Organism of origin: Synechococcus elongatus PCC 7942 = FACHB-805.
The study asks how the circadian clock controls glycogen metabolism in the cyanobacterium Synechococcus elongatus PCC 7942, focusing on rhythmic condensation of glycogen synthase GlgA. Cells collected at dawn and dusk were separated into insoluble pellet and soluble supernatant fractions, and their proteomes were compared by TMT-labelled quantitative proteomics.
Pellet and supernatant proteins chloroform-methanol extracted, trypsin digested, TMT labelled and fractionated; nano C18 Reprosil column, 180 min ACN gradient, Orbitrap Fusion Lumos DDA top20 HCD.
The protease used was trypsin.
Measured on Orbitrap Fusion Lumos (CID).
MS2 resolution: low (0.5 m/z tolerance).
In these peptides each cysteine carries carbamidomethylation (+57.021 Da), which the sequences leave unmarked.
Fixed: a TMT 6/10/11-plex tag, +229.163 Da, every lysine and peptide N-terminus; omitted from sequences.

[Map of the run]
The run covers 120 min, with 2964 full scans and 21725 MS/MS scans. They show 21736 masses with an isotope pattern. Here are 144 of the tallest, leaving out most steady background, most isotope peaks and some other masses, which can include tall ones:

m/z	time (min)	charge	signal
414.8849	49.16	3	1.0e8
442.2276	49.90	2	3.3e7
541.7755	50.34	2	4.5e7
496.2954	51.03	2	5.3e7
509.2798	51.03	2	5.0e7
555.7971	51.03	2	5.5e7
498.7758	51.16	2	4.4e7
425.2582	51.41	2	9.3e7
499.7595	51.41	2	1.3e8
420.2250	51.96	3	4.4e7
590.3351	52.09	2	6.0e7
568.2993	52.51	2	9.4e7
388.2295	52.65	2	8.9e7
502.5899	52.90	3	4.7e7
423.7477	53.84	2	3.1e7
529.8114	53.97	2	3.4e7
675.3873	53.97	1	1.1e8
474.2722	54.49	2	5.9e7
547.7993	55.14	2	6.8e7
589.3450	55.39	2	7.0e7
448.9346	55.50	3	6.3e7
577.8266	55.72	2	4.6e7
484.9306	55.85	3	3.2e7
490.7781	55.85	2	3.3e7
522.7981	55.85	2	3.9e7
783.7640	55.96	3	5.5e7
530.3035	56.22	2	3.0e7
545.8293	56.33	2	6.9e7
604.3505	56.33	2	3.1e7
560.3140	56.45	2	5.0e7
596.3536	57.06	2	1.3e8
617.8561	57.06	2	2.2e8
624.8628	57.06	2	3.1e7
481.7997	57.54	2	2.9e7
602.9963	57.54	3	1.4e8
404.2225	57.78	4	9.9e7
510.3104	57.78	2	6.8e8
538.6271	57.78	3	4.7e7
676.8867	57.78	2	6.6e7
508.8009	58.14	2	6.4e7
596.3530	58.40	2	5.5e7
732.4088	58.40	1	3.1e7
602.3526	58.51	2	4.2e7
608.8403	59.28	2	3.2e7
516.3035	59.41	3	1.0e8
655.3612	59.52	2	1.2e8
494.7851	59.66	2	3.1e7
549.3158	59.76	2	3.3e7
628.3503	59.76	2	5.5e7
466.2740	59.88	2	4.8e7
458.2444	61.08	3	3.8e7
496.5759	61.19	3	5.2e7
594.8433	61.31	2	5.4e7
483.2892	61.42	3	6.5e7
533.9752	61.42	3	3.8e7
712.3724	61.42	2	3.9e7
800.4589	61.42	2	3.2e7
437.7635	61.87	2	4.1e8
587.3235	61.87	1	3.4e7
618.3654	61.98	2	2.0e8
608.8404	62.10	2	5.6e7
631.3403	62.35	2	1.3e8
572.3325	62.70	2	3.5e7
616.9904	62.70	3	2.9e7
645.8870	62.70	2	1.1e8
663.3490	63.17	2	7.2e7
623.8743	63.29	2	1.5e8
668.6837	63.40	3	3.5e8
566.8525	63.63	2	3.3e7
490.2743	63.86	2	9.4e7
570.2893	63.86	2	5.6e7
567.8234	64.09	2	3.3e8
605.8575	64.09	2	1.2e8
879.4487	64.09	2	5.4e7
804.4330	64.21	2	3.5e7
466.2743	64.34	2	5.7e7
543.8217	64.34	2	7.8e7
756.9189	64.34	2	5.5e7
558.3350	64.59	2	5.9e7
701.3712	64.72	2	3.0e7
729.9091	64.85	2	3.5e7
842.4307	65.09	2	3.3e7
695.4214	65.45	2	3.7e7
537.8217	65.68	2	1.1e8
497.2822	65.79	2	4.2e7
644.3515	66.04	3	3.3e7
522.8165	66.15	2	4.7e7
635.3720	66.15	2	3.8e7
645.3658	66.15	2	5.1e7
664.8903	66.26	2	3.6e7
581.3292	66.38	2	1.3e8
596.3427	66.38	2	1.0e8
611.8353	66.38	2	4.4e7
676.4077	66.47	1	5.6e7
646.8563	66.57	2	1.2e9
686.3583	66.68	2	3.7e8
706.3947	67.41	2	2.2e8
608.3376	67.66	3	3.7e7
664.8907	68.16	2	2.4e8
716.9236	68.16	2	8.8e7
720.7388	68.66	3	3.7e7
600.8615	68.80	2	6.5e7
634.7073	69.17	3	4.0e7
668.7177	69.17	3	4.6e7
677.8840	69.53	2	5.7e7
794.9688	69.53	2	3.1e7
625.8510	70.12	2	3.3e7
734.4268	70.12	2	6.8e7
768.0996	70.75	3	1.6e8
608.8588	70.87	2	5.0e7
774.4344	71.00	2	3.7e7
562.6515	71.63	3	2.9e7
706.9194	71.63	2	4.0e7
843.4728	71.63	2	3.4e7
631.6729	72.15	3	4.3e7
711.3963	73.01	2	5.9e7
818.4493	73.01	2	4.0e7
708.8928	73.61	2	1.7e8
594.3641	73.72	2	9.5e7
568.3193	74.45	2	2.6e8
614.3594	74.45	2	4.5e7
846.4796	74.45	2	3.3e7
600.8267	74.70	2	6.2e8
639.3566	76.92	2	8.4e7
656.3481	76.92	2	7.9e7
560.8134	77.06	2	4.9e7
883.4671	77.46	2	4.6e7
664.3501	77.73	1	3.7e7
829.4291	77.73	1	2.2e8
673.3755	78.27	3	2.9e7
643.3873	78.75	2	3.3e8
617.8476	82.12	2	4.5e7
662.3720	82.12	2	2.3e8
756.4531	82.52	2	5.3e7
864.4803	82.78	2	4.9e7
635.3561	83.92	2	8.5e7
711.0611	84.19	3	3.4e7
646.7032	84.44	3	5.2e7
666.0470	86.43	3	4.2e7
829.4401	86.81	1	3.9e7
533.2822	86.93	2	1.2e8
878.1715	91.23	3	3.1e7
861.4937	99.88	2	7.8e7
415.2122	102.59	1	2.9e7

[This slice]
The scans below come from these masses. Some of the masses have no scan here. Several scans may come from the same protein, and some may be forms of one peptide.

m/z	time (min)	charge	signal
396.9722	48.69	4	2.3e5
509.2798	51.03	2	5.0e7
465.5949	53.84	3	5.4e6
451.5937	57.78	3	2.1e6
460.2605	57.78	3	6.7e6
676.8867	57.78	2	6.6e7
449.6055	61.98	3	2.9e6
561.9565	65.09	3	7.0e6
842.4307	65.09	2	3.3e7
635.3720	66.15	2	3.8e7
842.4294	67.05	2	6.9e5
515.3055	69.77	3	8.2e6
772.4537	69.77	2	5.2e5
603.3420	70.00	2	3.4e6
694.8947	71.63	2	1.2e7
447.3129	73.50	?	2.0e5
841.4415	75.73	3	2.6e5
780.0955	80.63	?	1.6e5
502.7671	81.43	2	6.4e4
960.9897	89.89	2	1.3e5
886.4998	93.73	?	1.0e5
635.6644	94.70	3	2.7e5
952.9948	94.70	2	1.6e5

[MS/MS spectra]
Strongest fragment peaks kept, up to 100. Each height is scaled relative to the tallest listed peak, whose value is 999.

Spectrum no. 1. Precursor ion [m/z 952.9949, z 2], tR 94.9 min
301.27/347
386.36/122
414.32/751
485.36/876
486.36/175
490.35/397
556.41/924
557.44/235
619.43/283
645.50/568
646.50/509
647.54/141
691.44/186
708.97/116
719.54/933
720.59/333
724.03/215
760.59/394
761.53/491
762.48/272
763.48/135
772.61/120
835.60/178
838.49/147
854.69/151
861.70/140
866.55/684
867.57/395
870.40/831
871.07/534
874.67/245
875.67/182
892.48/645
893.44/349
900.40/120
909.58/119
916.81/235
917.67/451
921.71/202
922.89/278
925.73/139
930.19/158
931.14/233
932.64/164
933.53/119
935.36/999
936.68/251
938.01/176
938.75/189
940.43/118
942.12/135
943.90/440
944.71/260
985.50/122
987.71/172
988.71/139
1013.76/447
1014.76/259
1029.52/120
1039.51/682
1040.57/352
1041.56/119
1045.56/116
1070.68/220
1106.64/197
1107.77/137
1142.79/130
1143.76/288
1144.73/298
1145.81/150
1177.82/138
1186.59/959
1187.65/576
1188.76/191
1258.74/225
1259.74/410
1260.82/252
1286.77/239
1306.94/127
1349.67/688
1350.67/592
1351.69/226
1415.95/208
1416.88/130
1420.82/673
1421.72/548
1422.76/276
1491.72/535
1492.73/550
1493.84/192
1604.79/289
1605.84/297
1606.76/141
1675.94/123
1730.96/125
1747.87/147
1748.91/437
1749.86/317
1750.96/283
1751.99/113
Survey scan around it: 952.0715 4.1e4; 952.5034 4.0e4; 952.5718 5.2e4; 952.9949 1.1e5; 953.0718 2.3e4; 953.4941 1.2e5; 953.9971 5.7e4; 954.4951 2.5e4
Interpreted peaks: {"490.35": "y4", "619.43": "y5 +E", "892.48": "y8 +GSE", "1039.51": "y9 +F", "1186.59": "y10 +F", "1349.67": "y11 +Y", "1420.82": "y12 +A", "1491.72": "y13 +A", "1604.79": "y14 +L", "301.27": "b1 +A", "414.32": "b2 +L", "485.36": "b3 +A", "556.41": "b4 +A", "719.54": "b5 +Y", "866.55": "b6 +F", "1013.76": "b7 +F", "1070.68": "b8 +G", "1286.77": "b10 +SE", "1730.96": "b14", "386.36": "a2", "691.44": "a5", "838.49": "a6", "1258.74": "a10", "943.90": "precursor-H2O^2", "486.36": "b3 iso1", "557.44": "b4 iso1", "720.59": "b5 iso1", "867.57": "b6 iso1", "893.44": "y8 iso1", "1014.76": "b7 iso1", "1040.57": "y9 iso1", "1187.65": "y10 iso1", "1350.67": "y11 iso1", "1421.72": "y12 iso1", "1492.73": "y13 iso1", "1605.84": "y14 iso1"}
Peptide: ALAAYFFGSEEAMIR - 0.99
From: ATPase (Synpcc7942_0260, Q31RM7)

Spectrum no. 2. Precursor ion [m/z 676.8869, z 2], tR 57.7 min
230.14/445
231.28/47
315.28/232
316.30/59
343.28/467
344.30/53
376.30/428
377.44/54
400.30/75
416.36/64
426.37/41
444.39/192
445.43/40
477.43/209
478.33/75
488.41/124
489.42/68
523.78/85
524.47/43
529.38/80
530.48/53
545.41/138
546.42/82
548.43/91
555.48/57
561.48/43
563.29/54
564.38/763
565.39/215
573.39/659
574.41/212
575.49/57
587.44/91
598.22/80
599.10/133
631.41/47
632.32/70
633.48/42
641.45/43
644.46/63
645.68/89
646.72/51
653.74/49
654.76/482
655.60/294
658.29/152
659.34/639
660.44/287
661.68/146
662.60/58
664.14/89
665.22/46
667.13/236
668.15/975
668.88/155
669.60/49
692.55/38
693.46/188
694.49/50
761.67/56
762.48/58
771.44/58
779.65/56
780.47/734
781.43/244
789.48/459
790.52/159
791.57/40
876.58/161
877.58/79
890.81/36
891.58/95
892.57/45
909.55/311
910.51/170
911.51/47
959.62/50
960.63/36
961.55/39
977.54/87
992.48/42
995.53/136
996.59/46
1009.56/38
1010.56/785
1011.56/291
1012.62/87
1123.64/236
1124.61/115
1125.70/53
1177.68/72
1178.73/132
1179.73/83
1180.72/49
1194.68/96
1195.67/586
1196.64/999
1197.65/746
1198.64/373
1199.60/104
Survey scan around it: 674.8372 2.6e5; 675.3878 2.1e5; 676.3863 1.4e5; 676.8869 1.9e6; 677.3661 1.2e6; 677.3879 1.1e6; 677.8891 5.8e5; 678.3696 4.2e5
Interpreted peaks: {"376.30": "y1 +K", "477.43": "y2 +T", "564.38": "y3 +S", "693.46": "y4 +E", "780.47": "y5 +S", "909.55": "y6 +E", "1010.56": "y7 +T", "343.28": "b1 +L", "444.39": "b2 +T", "573.39": "b3 +E", "660.44": "b4 +S", "789.48": "b5 +E", "876.58": "b6 +S", "977.54": "b7 +T", "762.48": "y5-H2O", "992.48": "y7-H2O", "426.37": "b2-H2O", "555.48": "b3-H2O", "771.44": "b5-H2O", "959.62": "b7-H2O", "315.28": "a1", "416.36": "a2", "545.41": "a3", "668.15": "precursor-H2O^2", "377.44": "y1 iso1", "445.43": "b2 iso1", "478.33": "y2 iso1", "565.39": "y3 iso1", "574.41": "b3 iso1", "694.49": "y4 iso1", "781.43": "y5 iso1", "790.52": "b5 iso1", "877.58": "b6 iso1", "910.51": "y6 iso1", "960.63": "b7-H2O iso1", "1011.56": "y7 iso1"}
Peptide: LTESESTK - 0.99
From: ATPase (Synpcc7942_0260, Q31RM7)

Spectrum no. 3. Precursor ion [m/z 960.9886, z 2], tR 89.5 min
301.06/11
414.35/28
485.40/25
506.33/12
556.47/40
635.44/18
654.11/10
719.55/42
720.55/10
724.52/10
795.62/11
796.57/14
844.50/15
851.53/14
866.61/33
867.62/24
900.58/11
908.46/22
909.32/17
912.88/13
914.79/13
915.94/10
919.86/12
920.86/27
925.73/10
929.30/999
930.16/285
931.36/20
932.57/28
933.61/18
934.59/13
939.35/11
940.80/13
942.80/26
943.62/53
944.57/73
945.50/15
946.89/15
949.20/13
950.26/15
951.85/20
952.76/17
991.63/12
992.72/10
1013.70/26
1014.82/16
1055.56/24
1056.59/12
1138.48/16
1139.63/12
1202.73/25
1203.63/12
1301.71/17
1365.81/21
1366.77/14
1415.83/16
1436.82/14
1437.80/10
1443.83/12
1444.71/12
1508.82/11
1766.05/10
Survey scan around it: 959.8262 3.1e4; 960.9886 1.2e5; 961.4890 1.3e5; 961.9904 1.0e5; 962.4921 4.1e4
Compared with scan 1, the neutral mass is about 15.99 Da heavier. Recurring here: scan 1's b2, b3, b4, b5, b6 and b7. Moved by the same mass: scan 1's y4 to 506.33, y5 to 635.44, y8 to 908.46, y9 to 1055.56, y10 to 1202.73.
Interpreted peaks: {"506.33": "y4", "635.44": "y5 +E", "908.46": "y8 +GSE", "1055.56": "y9 +F", "1202.73": "y10 +F", "1365.81": "y11 +Y", "414.35": "b2 +AL", "485.40": "b3 +A", "556.47": "b4 +A", "719.55": "b5 +Y", "866.61": "b6 +F", "1013.70": "b7 +F", "1415.83": "b11", "720.55": "b5 iso1", "1014.82": "b7 iso1", "1056.59": "y9 iso1", "1203.63": "y10 iso1", "1366.77": "y11 iso1"}
Peptide: ALAAYFFGSEEAM[Oxidation]IR - 0.90
From: ATPase (Synpcc7942_0260, Q31RM7)

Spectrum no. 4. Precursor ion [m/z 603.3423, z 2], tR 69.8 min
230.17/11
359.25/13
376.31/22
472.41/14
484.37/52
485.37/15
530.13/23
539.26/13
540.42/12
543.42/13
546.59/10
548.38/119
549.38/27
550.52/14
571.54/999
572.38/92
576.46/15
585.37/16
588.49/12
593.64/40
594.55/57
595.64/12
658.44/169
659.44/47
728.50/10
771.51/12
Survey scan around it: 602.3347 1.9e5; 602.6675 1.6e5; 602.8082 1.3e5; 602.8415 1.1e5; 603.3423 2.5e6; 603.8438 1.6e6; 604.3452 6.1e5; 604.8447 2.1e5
Interpreted peaks: {"548.38": "y4", "658.44": "b4", "771.51": "b5 +I", "594.55": "precursor-H2O^2", "549.38": "y4 iso1", "659.44": "b4 iso1"}
Peptide: EIADIM[Oxidation]LR - 0.99
From: ATPase (Synpcc7942_0260, Q31RM7)

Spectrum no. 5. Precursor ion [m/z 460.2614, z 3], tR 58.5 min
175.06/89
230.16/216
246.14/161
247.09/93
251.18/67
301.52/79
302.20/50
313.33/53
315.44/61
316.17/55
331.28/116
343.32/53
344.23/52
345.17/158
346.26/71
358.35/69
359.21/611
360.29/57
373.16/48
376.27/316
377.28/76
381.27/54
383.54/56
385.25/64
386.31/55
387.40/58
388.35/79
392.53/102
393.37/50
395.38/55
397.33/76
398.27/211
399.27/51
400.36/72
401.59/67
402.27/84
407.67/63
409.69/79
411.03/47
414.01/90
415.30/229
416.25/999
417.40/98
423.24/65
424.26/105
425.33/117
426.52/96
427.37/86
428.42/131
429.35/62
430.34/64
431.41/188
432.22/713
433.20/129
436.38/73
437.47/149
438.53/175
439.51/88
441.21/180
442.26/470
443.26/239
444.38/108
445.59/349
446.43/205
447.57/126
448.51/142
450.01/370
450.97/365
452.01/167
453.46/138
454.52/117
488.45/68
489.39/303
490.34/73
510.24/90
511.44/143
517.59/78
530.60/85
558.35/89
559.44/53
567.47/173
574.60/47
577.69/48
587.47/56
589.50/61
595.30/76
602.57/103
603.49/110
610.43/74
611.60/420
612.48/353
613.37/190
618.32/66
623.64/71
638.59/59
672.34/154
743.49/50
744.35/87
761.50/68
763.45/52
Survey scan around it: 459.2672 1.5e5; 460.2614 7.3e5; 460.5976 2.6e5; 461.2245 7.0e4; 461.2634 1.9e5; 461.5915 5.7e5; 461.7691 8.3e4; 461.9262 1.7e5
Interpreted peaks: {"376.27": "y1 +K", "489.39": "y2 +I", "618.32": "y3 +E", "345.17": "b1 +D", "761.50": "b4 +REM", "445.59": "b5^2 +E", "377.28": "y1 iso1", "490.34": "y2 iso1"}
Peptide: DREMEIK - 0.90
From: ATPase (Synpcc7942_0260, Q31RM7)

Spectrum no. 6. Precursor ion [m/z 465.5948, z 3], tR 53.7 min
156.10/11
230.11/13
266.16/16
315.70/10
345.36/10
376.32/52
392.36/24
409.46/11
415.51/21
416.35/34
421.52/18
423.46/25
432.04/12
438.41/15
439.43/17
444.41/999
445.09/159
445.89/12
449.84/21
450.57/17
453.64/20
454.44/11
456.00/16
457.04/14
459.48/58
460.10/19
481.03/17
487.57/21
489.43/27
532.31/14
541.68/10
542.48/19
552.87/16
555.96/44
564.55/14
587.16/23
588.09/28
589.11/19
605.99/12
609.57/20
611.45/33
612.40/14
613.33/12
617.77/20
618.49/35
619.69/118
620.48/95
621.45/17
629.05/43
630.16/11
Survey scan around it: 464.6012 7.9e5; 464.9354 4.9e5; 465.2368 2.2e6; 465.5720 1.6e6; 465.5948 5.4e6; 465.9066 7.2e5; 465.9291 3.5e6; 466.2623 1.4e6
Relative to scan 5, the neutral mass is about 16.00 Da heavier. The peaks in common include that scan's y1, y2 and y3.
Interpreted peaks: {"376.32": "y1 +K", "489.43": "y2 +I", "618.49": "y3 +E", "445.09": "b5-H2O^2"}
Peptide: DREM[Oxidation]EIK - 0.95
From: ATPase (Synpcc7942_0260, Q31RM7)

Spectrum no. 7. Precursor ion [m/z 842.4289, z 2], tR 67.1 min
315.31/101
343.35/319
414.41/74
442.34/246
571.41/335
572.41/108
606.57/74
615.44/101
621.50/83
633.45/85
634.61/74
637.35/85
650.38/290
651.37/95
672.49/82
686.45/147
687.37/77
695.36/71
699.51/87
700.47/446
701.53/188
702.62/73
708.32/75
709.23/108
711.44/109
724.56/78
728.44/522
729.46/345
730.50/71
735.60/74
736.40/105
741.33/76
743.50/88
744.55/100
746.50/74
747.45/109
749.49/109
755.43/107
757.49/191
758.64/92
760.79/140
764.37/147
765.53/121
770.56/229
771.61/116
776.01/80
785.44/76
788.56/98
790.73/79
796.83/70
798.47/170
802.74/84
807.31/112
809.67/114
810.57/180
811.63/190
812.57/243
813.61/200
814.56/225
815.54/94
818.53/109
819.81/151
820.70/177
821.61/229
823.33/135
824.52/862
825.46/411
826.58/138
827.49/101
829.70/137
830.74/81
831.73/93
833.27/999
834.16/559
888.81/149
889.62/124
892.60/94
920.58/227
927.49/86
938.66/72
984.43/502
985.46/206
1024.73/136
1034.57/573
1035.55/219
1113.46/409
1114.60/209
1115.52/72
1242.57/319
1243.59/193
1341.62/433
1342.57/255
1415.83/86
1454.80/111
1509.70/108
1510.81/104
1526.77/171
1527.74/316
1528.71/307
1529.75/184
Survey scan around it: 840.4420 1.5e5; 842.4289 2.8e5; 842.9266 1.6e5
Interpreted peaks: {"650.38": "y6", "764.37": "y7 +N", "927.49": "y8 +Y", "984.43": "y9 +G", "1113.46": "y10 +E", "1242.57": "y11 +E", "1341.62": "y12 +V", "343.35": "b1 +L", "442.34": "b2 +V", "571.41": "b3 +E", "700.47": "b4 +E", "757.49": "b5 +G", "920.58": "b6 +Y", "1034.57": "b7 +N", "1509.70": "b12", "746.50": "y7-H2O", "315.31": "a1", "414.41": "a2", "672.49": "a4", "833.27": "precursor-H2O^2", "572.41": "b3 iso1", "651.37": "y6 iso1", "701.53": "b4 iso1", "758.64": "b5 iso1", "985.46": "y9 iso1", "1035.55": "b7 iso1", "1243.59": "y11 iso1", "1342.57": "y12 iso1", "1510.81": "b12 iso1"}
Peptide: LVEEGYNPSYGAR - 0.99
From: ATPase (Synpcc7942_0260, Q31RM7)

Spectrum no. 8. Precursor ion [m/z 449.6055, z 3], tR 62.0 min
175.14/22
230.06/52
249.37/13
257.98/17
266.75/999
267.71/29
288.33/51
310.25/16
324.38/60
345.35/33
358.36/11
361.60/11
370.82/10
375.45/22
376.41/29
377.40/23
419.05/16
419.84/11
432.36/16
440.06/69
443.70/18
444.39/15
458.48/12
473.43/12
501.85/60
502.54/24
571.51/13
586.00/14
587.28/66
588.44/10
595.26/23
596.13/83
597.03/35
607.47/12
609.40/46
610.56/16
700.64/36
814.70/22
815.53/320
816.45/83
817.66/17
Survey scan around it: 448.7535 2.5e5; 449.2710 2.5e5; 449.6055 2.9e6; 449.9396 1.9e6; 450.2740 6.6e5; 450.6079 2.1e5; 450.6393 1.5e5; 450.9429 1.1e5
Interpreted peaks: {"175.14": "y1 +R", "266.75": "y2^2 +K", "324.38": "y3^2 +D", "501.85": "y6^2 +ILE", "345.35": "b1 +D", "700.64": "b4 +ILE", "815.53": "b5 +D", "587.28": "b6^2 +K", "816.45": "b5 iso1"}
Peptide: DILEDKR - 0.55; else DLLEDKR - 0.40
Leucine and isoleucine cannot be told apart here.
From: ATPase (Synpcc7942_0260, Q31RM7)

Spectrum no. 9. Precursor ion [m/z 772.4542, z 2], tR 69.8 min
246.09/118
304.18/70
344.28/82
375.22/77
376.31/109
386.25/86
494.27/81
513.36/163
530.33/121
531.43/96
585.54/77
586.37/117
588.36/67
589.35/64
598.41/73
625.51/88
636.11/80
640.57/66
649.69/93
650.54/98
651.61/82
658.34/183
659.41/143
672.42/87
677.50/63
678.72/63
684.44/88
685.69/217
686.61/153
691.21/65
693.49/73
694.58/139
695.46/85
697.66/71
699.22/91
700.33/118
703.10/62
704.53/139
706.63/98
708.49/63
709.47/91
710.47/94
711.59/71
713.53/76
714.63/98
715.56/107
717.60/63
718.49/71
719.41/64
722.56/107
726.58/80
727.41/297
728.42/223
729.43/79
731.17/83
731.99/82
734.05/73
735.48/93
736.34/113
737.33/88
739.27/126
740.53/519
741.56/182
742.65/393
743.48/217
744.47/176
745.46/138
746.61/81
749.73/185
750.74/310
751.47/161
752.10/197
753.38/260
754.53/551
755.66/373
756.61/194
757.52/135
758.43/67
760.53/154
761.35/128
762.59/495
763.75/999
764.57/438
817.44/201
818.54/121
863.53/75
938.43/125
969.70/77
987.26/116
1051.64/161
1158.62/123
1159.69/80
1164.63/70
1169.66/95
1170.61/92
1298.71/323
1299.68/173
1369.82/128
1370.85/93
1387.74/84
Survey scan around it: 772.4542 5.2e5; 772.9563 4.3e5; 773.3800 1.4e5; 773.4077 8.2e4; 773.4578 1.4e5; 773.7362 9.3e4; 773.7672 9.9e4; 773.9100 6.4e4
Interpreted peaks: {"246.09": "y2 +AR", "375.22": "y3 +E", "817.44": "y7", "530.33": "y9^2 +LE", "1158.62": "y10 +V", "386.25": "b1 +R", "598.41": "b3 +VL", "727.41": "b4 +E", "1169.66": "b8", "1298.71": "b9 +E", "1369.82": "b10 +A", "709.47": "b4-H2O", "710.47": "b4-NH3", "763.75": "precursor-H2O^2", "818.54": "y7 iso1", "1159.69": "y10 iso1", "1299.68": "b9 iso1", "1370.85": "b10 iso1"}
Peptide: RVLELSLEEAR - 0.99
From: ATPase (Synpcc7942_0260, Q31RM7)

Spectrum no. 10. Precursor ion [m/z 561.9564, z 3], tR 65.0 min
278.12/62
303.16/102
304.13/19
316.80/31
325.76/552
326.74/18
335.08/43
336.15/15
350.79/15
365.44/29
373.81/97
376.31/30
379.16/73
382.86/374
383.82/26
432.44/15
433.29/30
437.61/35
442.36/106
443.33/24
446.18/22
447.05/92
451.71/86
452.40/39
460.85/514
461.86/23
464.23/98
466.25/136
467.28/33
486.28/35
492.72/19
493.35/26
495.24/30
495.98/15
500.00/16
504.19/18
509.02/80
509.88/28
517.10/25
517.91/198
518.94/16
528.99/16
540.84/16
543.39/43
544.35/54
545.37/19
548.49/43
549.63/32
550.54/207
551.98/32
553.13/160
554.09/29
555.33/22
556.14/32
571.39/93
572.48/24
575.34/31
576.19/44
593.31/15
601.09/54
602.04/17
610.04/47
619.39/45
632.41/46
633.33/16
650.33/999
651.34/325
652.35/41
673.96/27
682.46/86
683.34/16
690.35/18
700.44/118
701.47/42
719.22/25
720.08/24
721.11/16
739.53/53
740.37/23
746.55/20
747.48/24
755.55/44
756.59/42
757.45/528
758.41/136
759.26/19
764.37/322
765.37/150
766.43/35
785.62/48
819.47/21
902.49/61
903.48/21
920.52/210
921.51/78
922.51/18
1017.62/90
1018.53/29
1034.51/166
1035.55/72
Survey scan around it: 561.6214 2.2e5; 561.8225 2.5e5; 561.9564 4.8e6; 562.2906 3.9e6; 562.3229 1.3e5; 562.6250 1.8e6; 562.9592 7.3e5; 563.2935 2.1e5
The same neutral mass as scan 7, in a different charge state, but 2 min earlier. Shared peaks include that scan's b2, b3, b4, b5, b6, b7, y6 and y7.
Interpreted peaks: {"303.16": "y3 +GAR", "466.25": "y4 +Y", "650.33": "y6 +PS", "325.76": "y6^2", "764.37": "y7 +N", "382.86": "y7^2", "464.23": "y8^2 +Y", "442.36": "b2 +LV", "571.39": "b3 +E", "700.44": "b4 +E", "757.45": "b5 +G", "920.52": "b6 +Y", "460.85": "b6^2", "1034.51": "b7 +N", "517.91": "b7^2", "373.81": "y7-H2O^2", "902.49": "b6-H2O", "451.71": "b6-H2O^2", "509.02": "b7-H2O^2", "543.39": "a3", "682.46": "b4-H2O or b10-H2O^2", "443.33": "b2 iso1", "467.28": "y4 iso1", "572.48": "b3 iso1", "651.34": "y6 iso1", "701.47": "b4 iso1", "758.41": "b5 iso1", "765.37": "y7 iso1", "903.48": "b6-H2O iso1", "921.51": "b6 iso1", "1035.55": "b7 iso1"}
Peptide: LVEEGYNPSYGAR - 0.99
From: ATPase (Synpcc7942_0260, Q31RM7)

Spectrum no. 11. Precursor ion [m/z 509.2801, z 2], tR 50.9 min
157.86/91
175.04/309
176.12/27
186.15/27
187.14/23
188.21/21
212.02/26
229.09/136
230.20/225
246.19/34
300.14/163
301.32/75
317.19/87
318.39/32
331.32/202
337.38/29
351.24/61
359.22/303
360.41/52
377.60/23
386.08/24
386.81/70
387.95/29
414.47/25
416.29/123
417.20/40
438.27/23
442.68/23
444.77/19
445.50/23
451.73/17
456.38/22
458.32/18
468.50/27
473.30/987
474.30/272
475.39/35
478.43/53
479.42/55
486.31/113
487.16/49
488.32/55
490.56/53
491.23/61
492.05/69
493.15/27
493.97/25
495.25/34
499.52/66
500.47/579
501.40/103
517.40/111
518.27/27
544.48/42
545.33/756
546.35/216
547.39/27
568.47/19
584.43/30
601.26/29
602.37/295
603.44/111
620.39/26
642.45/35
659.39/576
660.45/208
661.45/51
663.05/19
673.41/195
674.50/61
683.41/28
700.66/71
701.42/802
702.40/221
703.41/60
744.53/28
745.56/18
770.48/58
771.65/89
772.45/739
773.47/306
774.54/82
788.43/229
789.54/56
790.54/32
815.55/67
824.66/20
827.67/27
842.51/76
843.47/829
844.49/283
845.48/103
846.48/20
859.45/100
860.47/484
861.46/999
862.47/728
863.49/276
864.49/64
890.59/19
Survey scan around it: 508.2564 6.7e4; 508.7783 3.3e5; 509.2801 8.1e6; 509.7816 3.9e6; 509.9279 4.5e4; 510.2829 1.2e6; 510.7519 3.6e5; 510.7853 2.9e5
Interpreted peaks: {"175.04": "y1 +R", "246.19": "y2 +A", "317.19": "y3 +A", "473.30": "y5 +GV", "659.39": "y7 +GE", "359.22": "b1 +E", "545.33": "b3 +GE", "701.42": "b5 +GV", "772.45": "b6 +A", "843.47": "b7 +A", "229.09": "y2-NH3", "300.14": "y3-NH3", "683.41": "b5-H2O", "331.32": "a1", "517.40": "a3", "673.41": "a5", "416.29": "b2 or y4", "602.37": "y6 or b4", "500.47": "precursor-H2O^2", "360.41": "b1 iso1", "474.30": "y5 iso1", "546.35": "b3 iso1", "660.45": "y7 iso1", "702.40": "b5 iso1", "773.47": "b6 iso1", "844.49": "b7 iso1"}
Peptide: EGEGVAAR - 0.99
From: ATPase (Synpcc7942_0260, Q31RM7)

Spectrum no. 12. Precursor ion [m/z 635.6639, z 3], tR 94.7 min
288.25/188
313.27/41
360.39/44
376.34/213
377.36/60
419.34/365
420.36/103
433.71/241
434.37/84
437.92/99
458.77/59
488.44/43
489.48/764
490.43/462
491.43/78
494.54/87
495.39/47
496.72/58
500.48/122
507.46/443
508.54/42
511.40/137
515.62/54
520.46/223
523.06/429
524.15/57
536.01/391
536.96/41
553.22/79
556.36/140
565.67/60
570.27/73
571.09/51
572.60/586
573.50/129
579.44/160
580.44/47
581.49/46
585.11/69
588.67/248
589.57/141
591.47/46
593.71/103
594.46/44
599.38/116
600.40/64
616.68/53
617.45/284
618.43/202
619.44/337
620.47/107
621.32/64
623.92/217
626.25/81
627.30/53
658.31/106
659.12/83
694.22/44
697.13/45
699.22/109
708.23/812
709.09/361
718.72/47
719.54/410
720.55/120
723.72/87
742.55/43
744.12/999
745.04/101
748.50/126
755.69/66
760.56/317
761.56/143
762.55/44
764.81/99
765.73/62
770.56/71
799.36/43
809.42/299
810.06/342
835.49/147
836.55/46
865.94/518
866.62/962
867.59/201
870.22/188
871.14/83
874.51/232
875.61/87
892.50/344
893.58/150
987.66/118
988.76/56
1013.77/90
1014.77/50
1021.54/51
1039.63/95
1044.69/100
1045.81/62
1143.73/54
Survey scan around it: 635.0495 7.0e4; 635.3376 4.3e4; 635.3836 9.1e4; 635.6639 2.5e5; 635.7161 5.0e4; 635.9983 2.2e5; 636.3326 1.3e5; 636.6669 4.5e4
Same neutral mass as scan 1, at another charge and at about the same time. The peaks in common include scan 1's b4, b5, b6, b7, y5, y8 and y9.
Interpreted peaks: {"288.25": "y2 +IR", "419.34": "y3 +M", "619.44": "y5 +EA", "748.50": "y6 +E", "835.49": "y7 +S", "892.50": "y8 +G", "1039.63": "y9 +F", "520.46": "y9^2", "556.36": "b4", "719.54": "b5 +Y", "866.62": "b6 +F", "1013.77": "b7 +F", "507.46": "b7^2", "536.01": "b8^2 +G", "579.44": "b9^2 +S", "708.23": "b11^2 +EE", "744.12": "b12^2 +A", "809.42": "b13^2 +M", "865.94": "b14^2 +I", "874.51": "y8-H2O", "437.92": "y8-H2O^2", "1021.54": "y9-H2O", "420.36": "y3 iso1", "620.47": "y5 iso1", "720.55": "b5 iso1", "836.55": "y7 iso1", "867.59": "b6 iso1", "875.61": "y8-H2O iso1", "893.58": "y8 iso1", "1014.77": "b7 iso1"}
Peptide: ALAAYFFGSEEAMIR - 0.99
From: ATPase (Synpcc7942_0260, Q31RM7)

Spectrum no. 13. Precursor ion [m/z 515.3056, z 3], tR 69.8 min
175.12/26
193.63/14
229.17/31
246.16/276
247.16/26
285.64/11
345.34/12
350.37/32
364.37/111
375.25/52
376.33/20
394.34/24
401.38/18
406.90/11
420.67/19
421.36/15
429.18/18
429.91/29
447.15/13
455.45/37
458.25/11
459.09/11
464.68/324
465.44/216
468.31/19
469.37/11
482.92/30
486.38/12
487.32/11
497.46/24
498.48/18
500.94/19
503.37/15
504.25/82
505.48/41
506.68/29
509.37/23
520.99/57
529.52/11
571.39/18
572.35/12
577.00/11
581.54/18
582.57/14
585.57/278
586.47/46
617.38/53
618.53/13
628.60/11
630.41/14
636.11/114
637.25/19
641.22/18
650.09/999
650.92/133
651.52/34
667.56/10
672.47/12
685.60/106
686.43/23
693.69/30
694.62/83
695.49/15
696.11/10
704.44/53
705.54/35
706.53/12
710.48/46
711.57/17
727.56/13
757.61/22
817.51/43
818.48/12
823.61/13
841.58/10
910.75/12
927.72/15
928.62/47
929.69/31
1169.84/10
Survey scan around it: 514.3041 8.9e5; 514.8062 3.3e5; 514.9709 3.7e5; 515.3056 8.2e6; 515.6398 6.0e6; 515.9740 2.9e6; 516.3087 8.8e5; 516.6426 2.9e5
The same neutral mass as scan 9, in a different charge state and at about the same time. The peaks in common include that scan's y2, y3 and y7.
Interpreted peaks: {"175.12": "y1 +R", "246.16": "y2 +A", "375.25": "y3 +E", "504.25": "y4 +E", "617.38": "y5 +L", "704.44": "y6 +S", "817.51": "y7 +L", "364.37": "b4^2", "464.68": "b6^2 +LS", "520.99": "b7^2 +L", "585.57": "b8^2 +E", "650.09": "b9^2 +E", "685.60": "b10^2 +A", "229.17": "y2-NH3", "710.48": "b4-NH3", "455.45": "b6-H2O^2", "509.37": "precursor-H2O^3", "618.53": "y5 iso1", "711.57": "b4-NH3 iso1", "818.48": "y7 iso1"}
Peptide: RVLELSLEEAR - 0.99
From: ATPase (Synpcc7942_0260, Q31RM7)

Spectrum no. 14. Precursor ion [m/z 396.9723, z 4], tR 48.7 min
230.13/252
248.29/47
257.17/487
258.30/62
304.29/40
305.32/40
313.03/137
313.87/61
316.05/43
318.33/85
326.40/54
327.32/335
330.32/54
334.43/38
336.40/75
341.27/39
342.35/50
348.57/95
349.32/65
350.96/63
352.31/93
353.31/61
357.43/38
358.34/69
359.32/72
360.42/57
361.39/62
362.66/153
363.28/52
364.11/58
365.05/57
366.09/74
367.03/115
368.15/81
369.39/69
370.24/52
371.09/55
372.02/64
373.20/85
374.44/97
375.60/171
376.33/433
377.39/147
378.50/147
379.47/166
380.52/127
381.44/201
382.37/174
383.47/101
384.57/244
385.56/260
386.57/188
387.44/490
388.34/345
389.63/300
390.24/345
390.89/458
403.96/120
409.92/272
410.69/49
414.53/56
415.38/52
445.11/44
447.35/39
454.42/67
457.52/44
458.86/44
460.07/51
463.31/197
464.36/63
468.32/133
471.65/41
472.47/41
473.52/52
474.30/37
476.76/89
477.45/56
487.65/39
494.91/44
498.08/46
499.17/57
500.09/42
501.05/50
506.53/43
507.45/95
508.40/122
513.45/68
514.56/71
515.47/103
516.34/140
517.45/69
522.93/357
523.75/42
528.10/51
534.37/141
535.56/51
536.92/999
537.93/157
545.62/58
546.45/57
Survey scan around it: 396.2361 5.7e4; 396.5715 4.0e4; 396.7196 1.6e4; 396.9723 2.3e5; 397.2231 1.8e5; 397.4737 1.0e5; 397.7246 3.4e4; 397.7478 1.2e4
Interpreted peaks: {"376.33": "y1 +K", "389.63": "y4^2 +QHH", "468.32": "b5^2", "536.92": "b6^2 +H", "377.39": "y1 iso1"}
Peptide: ERYEQHHK - 0.95
From: ATPase (Synpcc7942_0260, Q31RM7)

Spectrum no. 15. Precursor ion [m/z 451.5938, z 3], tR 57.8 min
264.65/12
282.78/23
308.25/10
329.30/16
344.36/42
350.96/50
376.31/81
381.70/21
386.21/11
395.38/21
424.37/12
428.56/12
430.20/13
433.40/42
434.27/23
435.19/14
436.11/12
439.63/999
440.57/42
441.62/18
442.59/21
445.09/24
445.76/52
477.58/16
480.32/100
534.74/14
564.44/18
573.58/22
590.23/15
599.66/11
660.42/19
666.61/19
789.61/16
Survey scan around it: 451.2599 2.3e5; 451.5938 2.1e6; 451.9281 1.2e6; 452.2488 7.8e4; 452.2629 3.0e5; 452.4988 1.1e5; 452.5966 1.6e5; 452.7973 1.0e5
Interpreted peaks: {"376.31": "y1 +K", "282.78": "y3^2 +ST", "573.58": "b3 +LTE", "395.38": "b5^2 +SE", "480.32": "b7-H2O^2", "445.76": "precursor-H2O^3"}
Peptide: LTESESTK - 0.90
From: ATPase (Synpcc7942_0260, Q31RM7)

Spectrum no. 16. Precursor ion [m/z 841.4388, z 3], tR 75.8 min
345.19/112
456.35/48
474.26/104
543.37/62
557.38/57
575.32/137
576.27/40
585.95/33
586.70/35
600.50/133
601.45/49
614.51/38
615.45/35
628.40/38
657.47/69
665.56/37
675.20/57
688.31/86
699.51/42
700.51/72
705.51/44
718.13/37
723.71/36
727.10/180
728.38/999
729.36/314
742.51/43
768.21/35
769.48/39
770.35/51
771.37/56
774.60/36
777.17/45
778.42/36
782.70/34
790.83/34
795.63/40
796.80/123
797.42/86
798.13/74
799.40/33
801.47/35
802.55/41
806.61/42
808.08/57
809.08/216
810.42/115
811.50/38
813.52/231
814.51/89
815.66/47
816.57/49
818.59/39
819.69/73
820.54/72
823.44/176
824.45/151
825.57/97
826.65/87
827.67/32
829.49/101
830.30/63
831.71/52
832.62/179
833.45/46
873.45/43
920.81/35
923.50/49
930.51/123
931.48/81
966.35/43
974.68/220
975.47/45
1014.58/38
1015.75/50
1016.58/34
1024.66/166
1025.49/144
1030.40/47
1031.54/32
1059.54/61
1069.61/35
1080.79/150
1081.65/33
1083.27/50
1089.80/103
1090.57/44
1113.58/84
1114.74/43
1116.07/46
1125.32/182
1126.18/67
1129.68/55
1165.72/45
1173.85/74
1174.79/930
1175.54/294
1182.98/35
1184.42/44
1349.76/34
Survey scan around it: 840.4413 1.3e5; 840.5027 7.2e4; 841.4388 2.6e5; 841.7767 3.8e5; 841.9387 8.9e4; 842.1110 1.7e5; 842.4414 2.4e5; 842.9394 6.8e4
Interpreted peaks: {"345.19": "y3 +AVR", "474.26": "y4 +E", "575.32": "y5 +T", "688.31": "y6 +L", "873.45": "y8 +GQ", "930.51": "y9 +G", "1059.54": "y10 +E", "456.35": "b2 +LI", "600.50": "b4 +GS", "810.42": "b6 +PP[Oxidation]", "1129.68": "b9 +GYV", "1349.76": "b11 +GY", "796.80": "b13^2 +NE", "974.68": "b17^2", "1089.80": "b19^2 +TE", "1125.32": "b20^2 +A", "1174.79": "b21^2 +V", "799.40": "y7-NH3", "576.27": "y5 iso1", "601.45": "b4 iso1", "811.50": "b6 iso1", "931.48": "y9 iso1"}
Peptide: LIGSPP[Oxidation]GYVGYNEGGQLTEAVR - 0.35; else another sequence or form - 0.65
From: ATPase (Synpcc7942_0260, Q31RM7), if the peptide is right

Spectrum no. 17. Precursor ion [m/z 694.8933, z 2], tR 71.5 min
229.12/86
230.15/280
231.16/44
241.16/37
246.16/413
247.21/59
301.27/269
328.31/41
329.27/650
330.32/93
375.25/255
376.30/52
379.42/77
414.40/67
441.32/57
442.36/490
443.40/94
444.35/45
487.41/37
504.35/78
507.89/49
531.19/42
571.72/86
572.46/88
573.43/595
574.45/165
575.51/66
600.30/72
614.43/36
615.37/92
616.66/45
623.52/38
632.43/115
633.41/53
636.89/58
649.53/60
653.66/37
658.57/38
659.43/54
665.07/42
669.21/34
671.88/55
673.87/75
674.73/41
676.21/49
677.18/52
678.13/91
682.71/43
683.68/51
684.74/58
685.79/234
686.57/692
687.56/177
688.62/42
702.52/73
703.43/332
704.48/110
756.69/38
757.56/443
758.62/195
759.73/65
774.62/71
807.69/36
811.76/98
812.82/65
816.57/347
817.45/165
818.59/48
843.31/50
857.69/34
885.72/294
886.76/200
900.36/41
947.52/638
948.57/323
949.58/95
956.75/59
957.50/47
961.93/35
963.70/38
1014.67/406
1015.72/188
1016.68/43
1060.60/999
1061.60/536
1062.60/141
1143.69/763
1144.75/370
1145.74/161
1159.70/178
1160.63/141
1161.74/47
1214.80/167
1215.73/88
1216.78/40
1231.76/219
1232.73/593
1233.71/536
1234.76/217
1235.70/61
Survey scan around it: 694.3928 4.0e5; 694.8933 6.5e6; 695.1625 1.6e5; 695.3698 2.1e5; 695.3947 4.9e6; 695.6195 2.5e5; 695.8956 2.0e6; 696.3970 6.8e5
Interpreted peaks: {"246.16": "y2 +AR", "375.25": "y3 +E", "504.35": "y4 +E", "632.43": "y5 +Q", "703.43": "y6 +A", "816.57": "y7 +L", "947.52": "y8 +M", "1060.60": "y9 +I", "329.27": "b1 +V", "442.36": "b2 +I", "573.43": "b3 +M", "757.56": "b5 +LA", "885.72": "b6 +Q", "1014.67": "b7 +E", "1143.69": "b8 +E", "1214.80": "b9 +A", "229.12": "y2-NH3", "614.43": "y5-H2O", "615.37": "y5-NH3", "301.27": "a1", "414.40": "a2", "658.57": "a4", "685.79": "precursor-H2O^2", "376.30": "y3 iso1", "443.40": "b2 iso1", "574.45": "b3 iso1", "633.41": "y5 iso1", "704.48": "y6 iso1", "758.62": "b5 iso1", "817.45": "y7 iso1", "886.76": "b6 iso1", "948.57": "y8 iso1", "1015.72": "b7 iso1", "1061.60": "y9 iso1", "1144.75": "b8 iso1", "1215.73": "b9 iso1"}
Peptide: VIMLAQEEAR - 0.99
From: ATPase (Synpcc7942_0260, Q31RM7)

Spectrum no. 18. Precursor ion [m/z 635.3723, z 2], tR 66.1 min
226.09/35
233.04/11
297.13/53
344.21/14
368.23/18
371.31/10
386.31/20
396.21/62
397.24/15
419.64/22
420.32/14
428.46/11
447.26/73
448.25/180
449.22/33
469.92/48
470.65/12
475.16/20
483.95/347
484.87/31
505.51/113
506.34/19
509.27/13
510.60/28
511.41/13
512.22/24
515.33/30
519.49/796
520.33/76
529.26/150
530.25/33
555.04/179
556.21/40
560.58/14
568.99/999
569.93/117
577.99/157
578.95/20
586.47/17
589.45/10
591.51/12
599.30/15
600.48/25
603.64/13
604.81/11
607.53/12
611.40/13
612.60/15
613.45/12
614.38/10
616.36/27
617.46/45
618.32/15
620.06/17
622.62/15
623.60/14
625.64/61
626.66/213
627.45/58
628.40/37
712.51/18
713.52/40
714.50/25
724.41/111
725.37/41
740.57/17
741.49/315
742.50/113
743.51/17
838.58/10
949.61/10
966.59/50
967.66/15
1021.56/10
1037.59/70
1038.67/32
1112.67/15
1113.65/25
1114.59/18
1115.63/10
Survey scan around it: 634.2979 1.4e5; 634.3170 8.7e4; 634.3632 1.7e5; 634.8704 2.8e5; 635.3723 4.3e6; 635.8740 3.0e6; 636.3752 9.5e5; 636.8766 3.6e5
Interpreted peaks: {"529.26": "y5", "386.31": "b1 +R", "515.33": "b2 +E", "741.49": "b4 +LL", "966.59": "b6 +PQ", "483.95": "b6^2", "1037.59": "b7 +A", "519.49": "b7^2", "568.99": "b8^2 +V", "512.22": "y5-NH3", "724.41": "b4-NH3", "600.48": "a3", "713.52": "a4", "626.66": "precursor-H2O^2", "530.25": "y5 iso1", "725.37": "b4-NH3 iso1", "742.50": "b4 iso1", "967.66": "b6 iso1", "1038.67": "b7 iso1"}
Peptide: RELLPQAVD - 0.99
From: ATPase (Synpcc7942_0260, Q31RM7)

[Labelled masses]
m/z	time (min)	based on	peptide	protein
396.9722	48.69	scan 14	ERYEQHHK	ATPase (Q31RM7)
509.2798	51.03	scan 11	EGEGVAAR	ATPase (Q31RM7)
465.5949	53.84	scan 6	DREM[Oxidation]EIK	ATPase (Q31RM7)
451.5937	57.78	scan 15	LTESESTK	ATPase (Q31RM7)
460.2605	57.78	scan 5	DREMEIK	ATPase (Q31RM7)
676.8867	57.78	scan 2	LTESESTK	ATPase (Q31RM7)
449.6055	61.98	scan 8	DILEDKR (I or L uncertain)	ATPase (Q31RM7)
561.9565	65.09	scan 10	LVEEGYNPSYGAR	ATPase (Q31RM7)
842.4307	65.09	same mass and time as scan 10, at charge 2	LVEEGYNPSYGAR	ATPase (Q31RM7)
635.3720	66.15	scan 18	RELLPQAVD	ATPase (Q31RM7)
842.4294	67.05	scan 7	LVEEGYNPSYGAR	ATPase (Q31RM7)
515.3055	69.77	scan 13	RVLELSLEEAR	ATPase (Q31RM7)
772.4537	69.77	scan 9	RVLELSLEEAR	ATPase (Q31RM7)
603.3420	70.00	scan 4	EIADIM[Oxidation]LR	ATPase (Q31RM7)
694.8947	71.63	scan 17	VIMLAQEEAR	ATPase (Q31RM7)
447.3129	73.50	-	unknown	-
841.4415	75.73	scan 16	LIGSPP[Oxidation]GYVGYNEGGQLTEAVR (only a guess)	ATPase (Q31RM7), if the peptide is right
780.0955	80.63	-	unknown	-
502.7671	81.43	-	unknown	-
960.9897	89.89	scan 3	ALAAYFFGSEEAM[Oxidation]IR	ATPase (Q31RM7)
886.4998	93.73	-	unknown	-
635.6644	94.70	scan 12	ALAAYFFGSEEAMIR	ATPase (Q31RM7)
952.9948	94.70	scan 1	ALAAYFFGSEEAMIR	ATPase (Q31RM7)

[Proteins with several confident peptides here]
- Scans 1, 2, 3, 4, 5, 6, 7, 8, 9, 10, 11, 12, 13, 14, 15, 17 and 18: 11 peptides of ATPase (Synpcc7942_0260, Q31RM7). These scans cover residues 12-21, 86-96, 115-122, 231-237, 355-362, 443-449, 493-500, 559-573, 727-734, 757-769 and 816-824 of its 824 residues. Scan 16 may belong here too.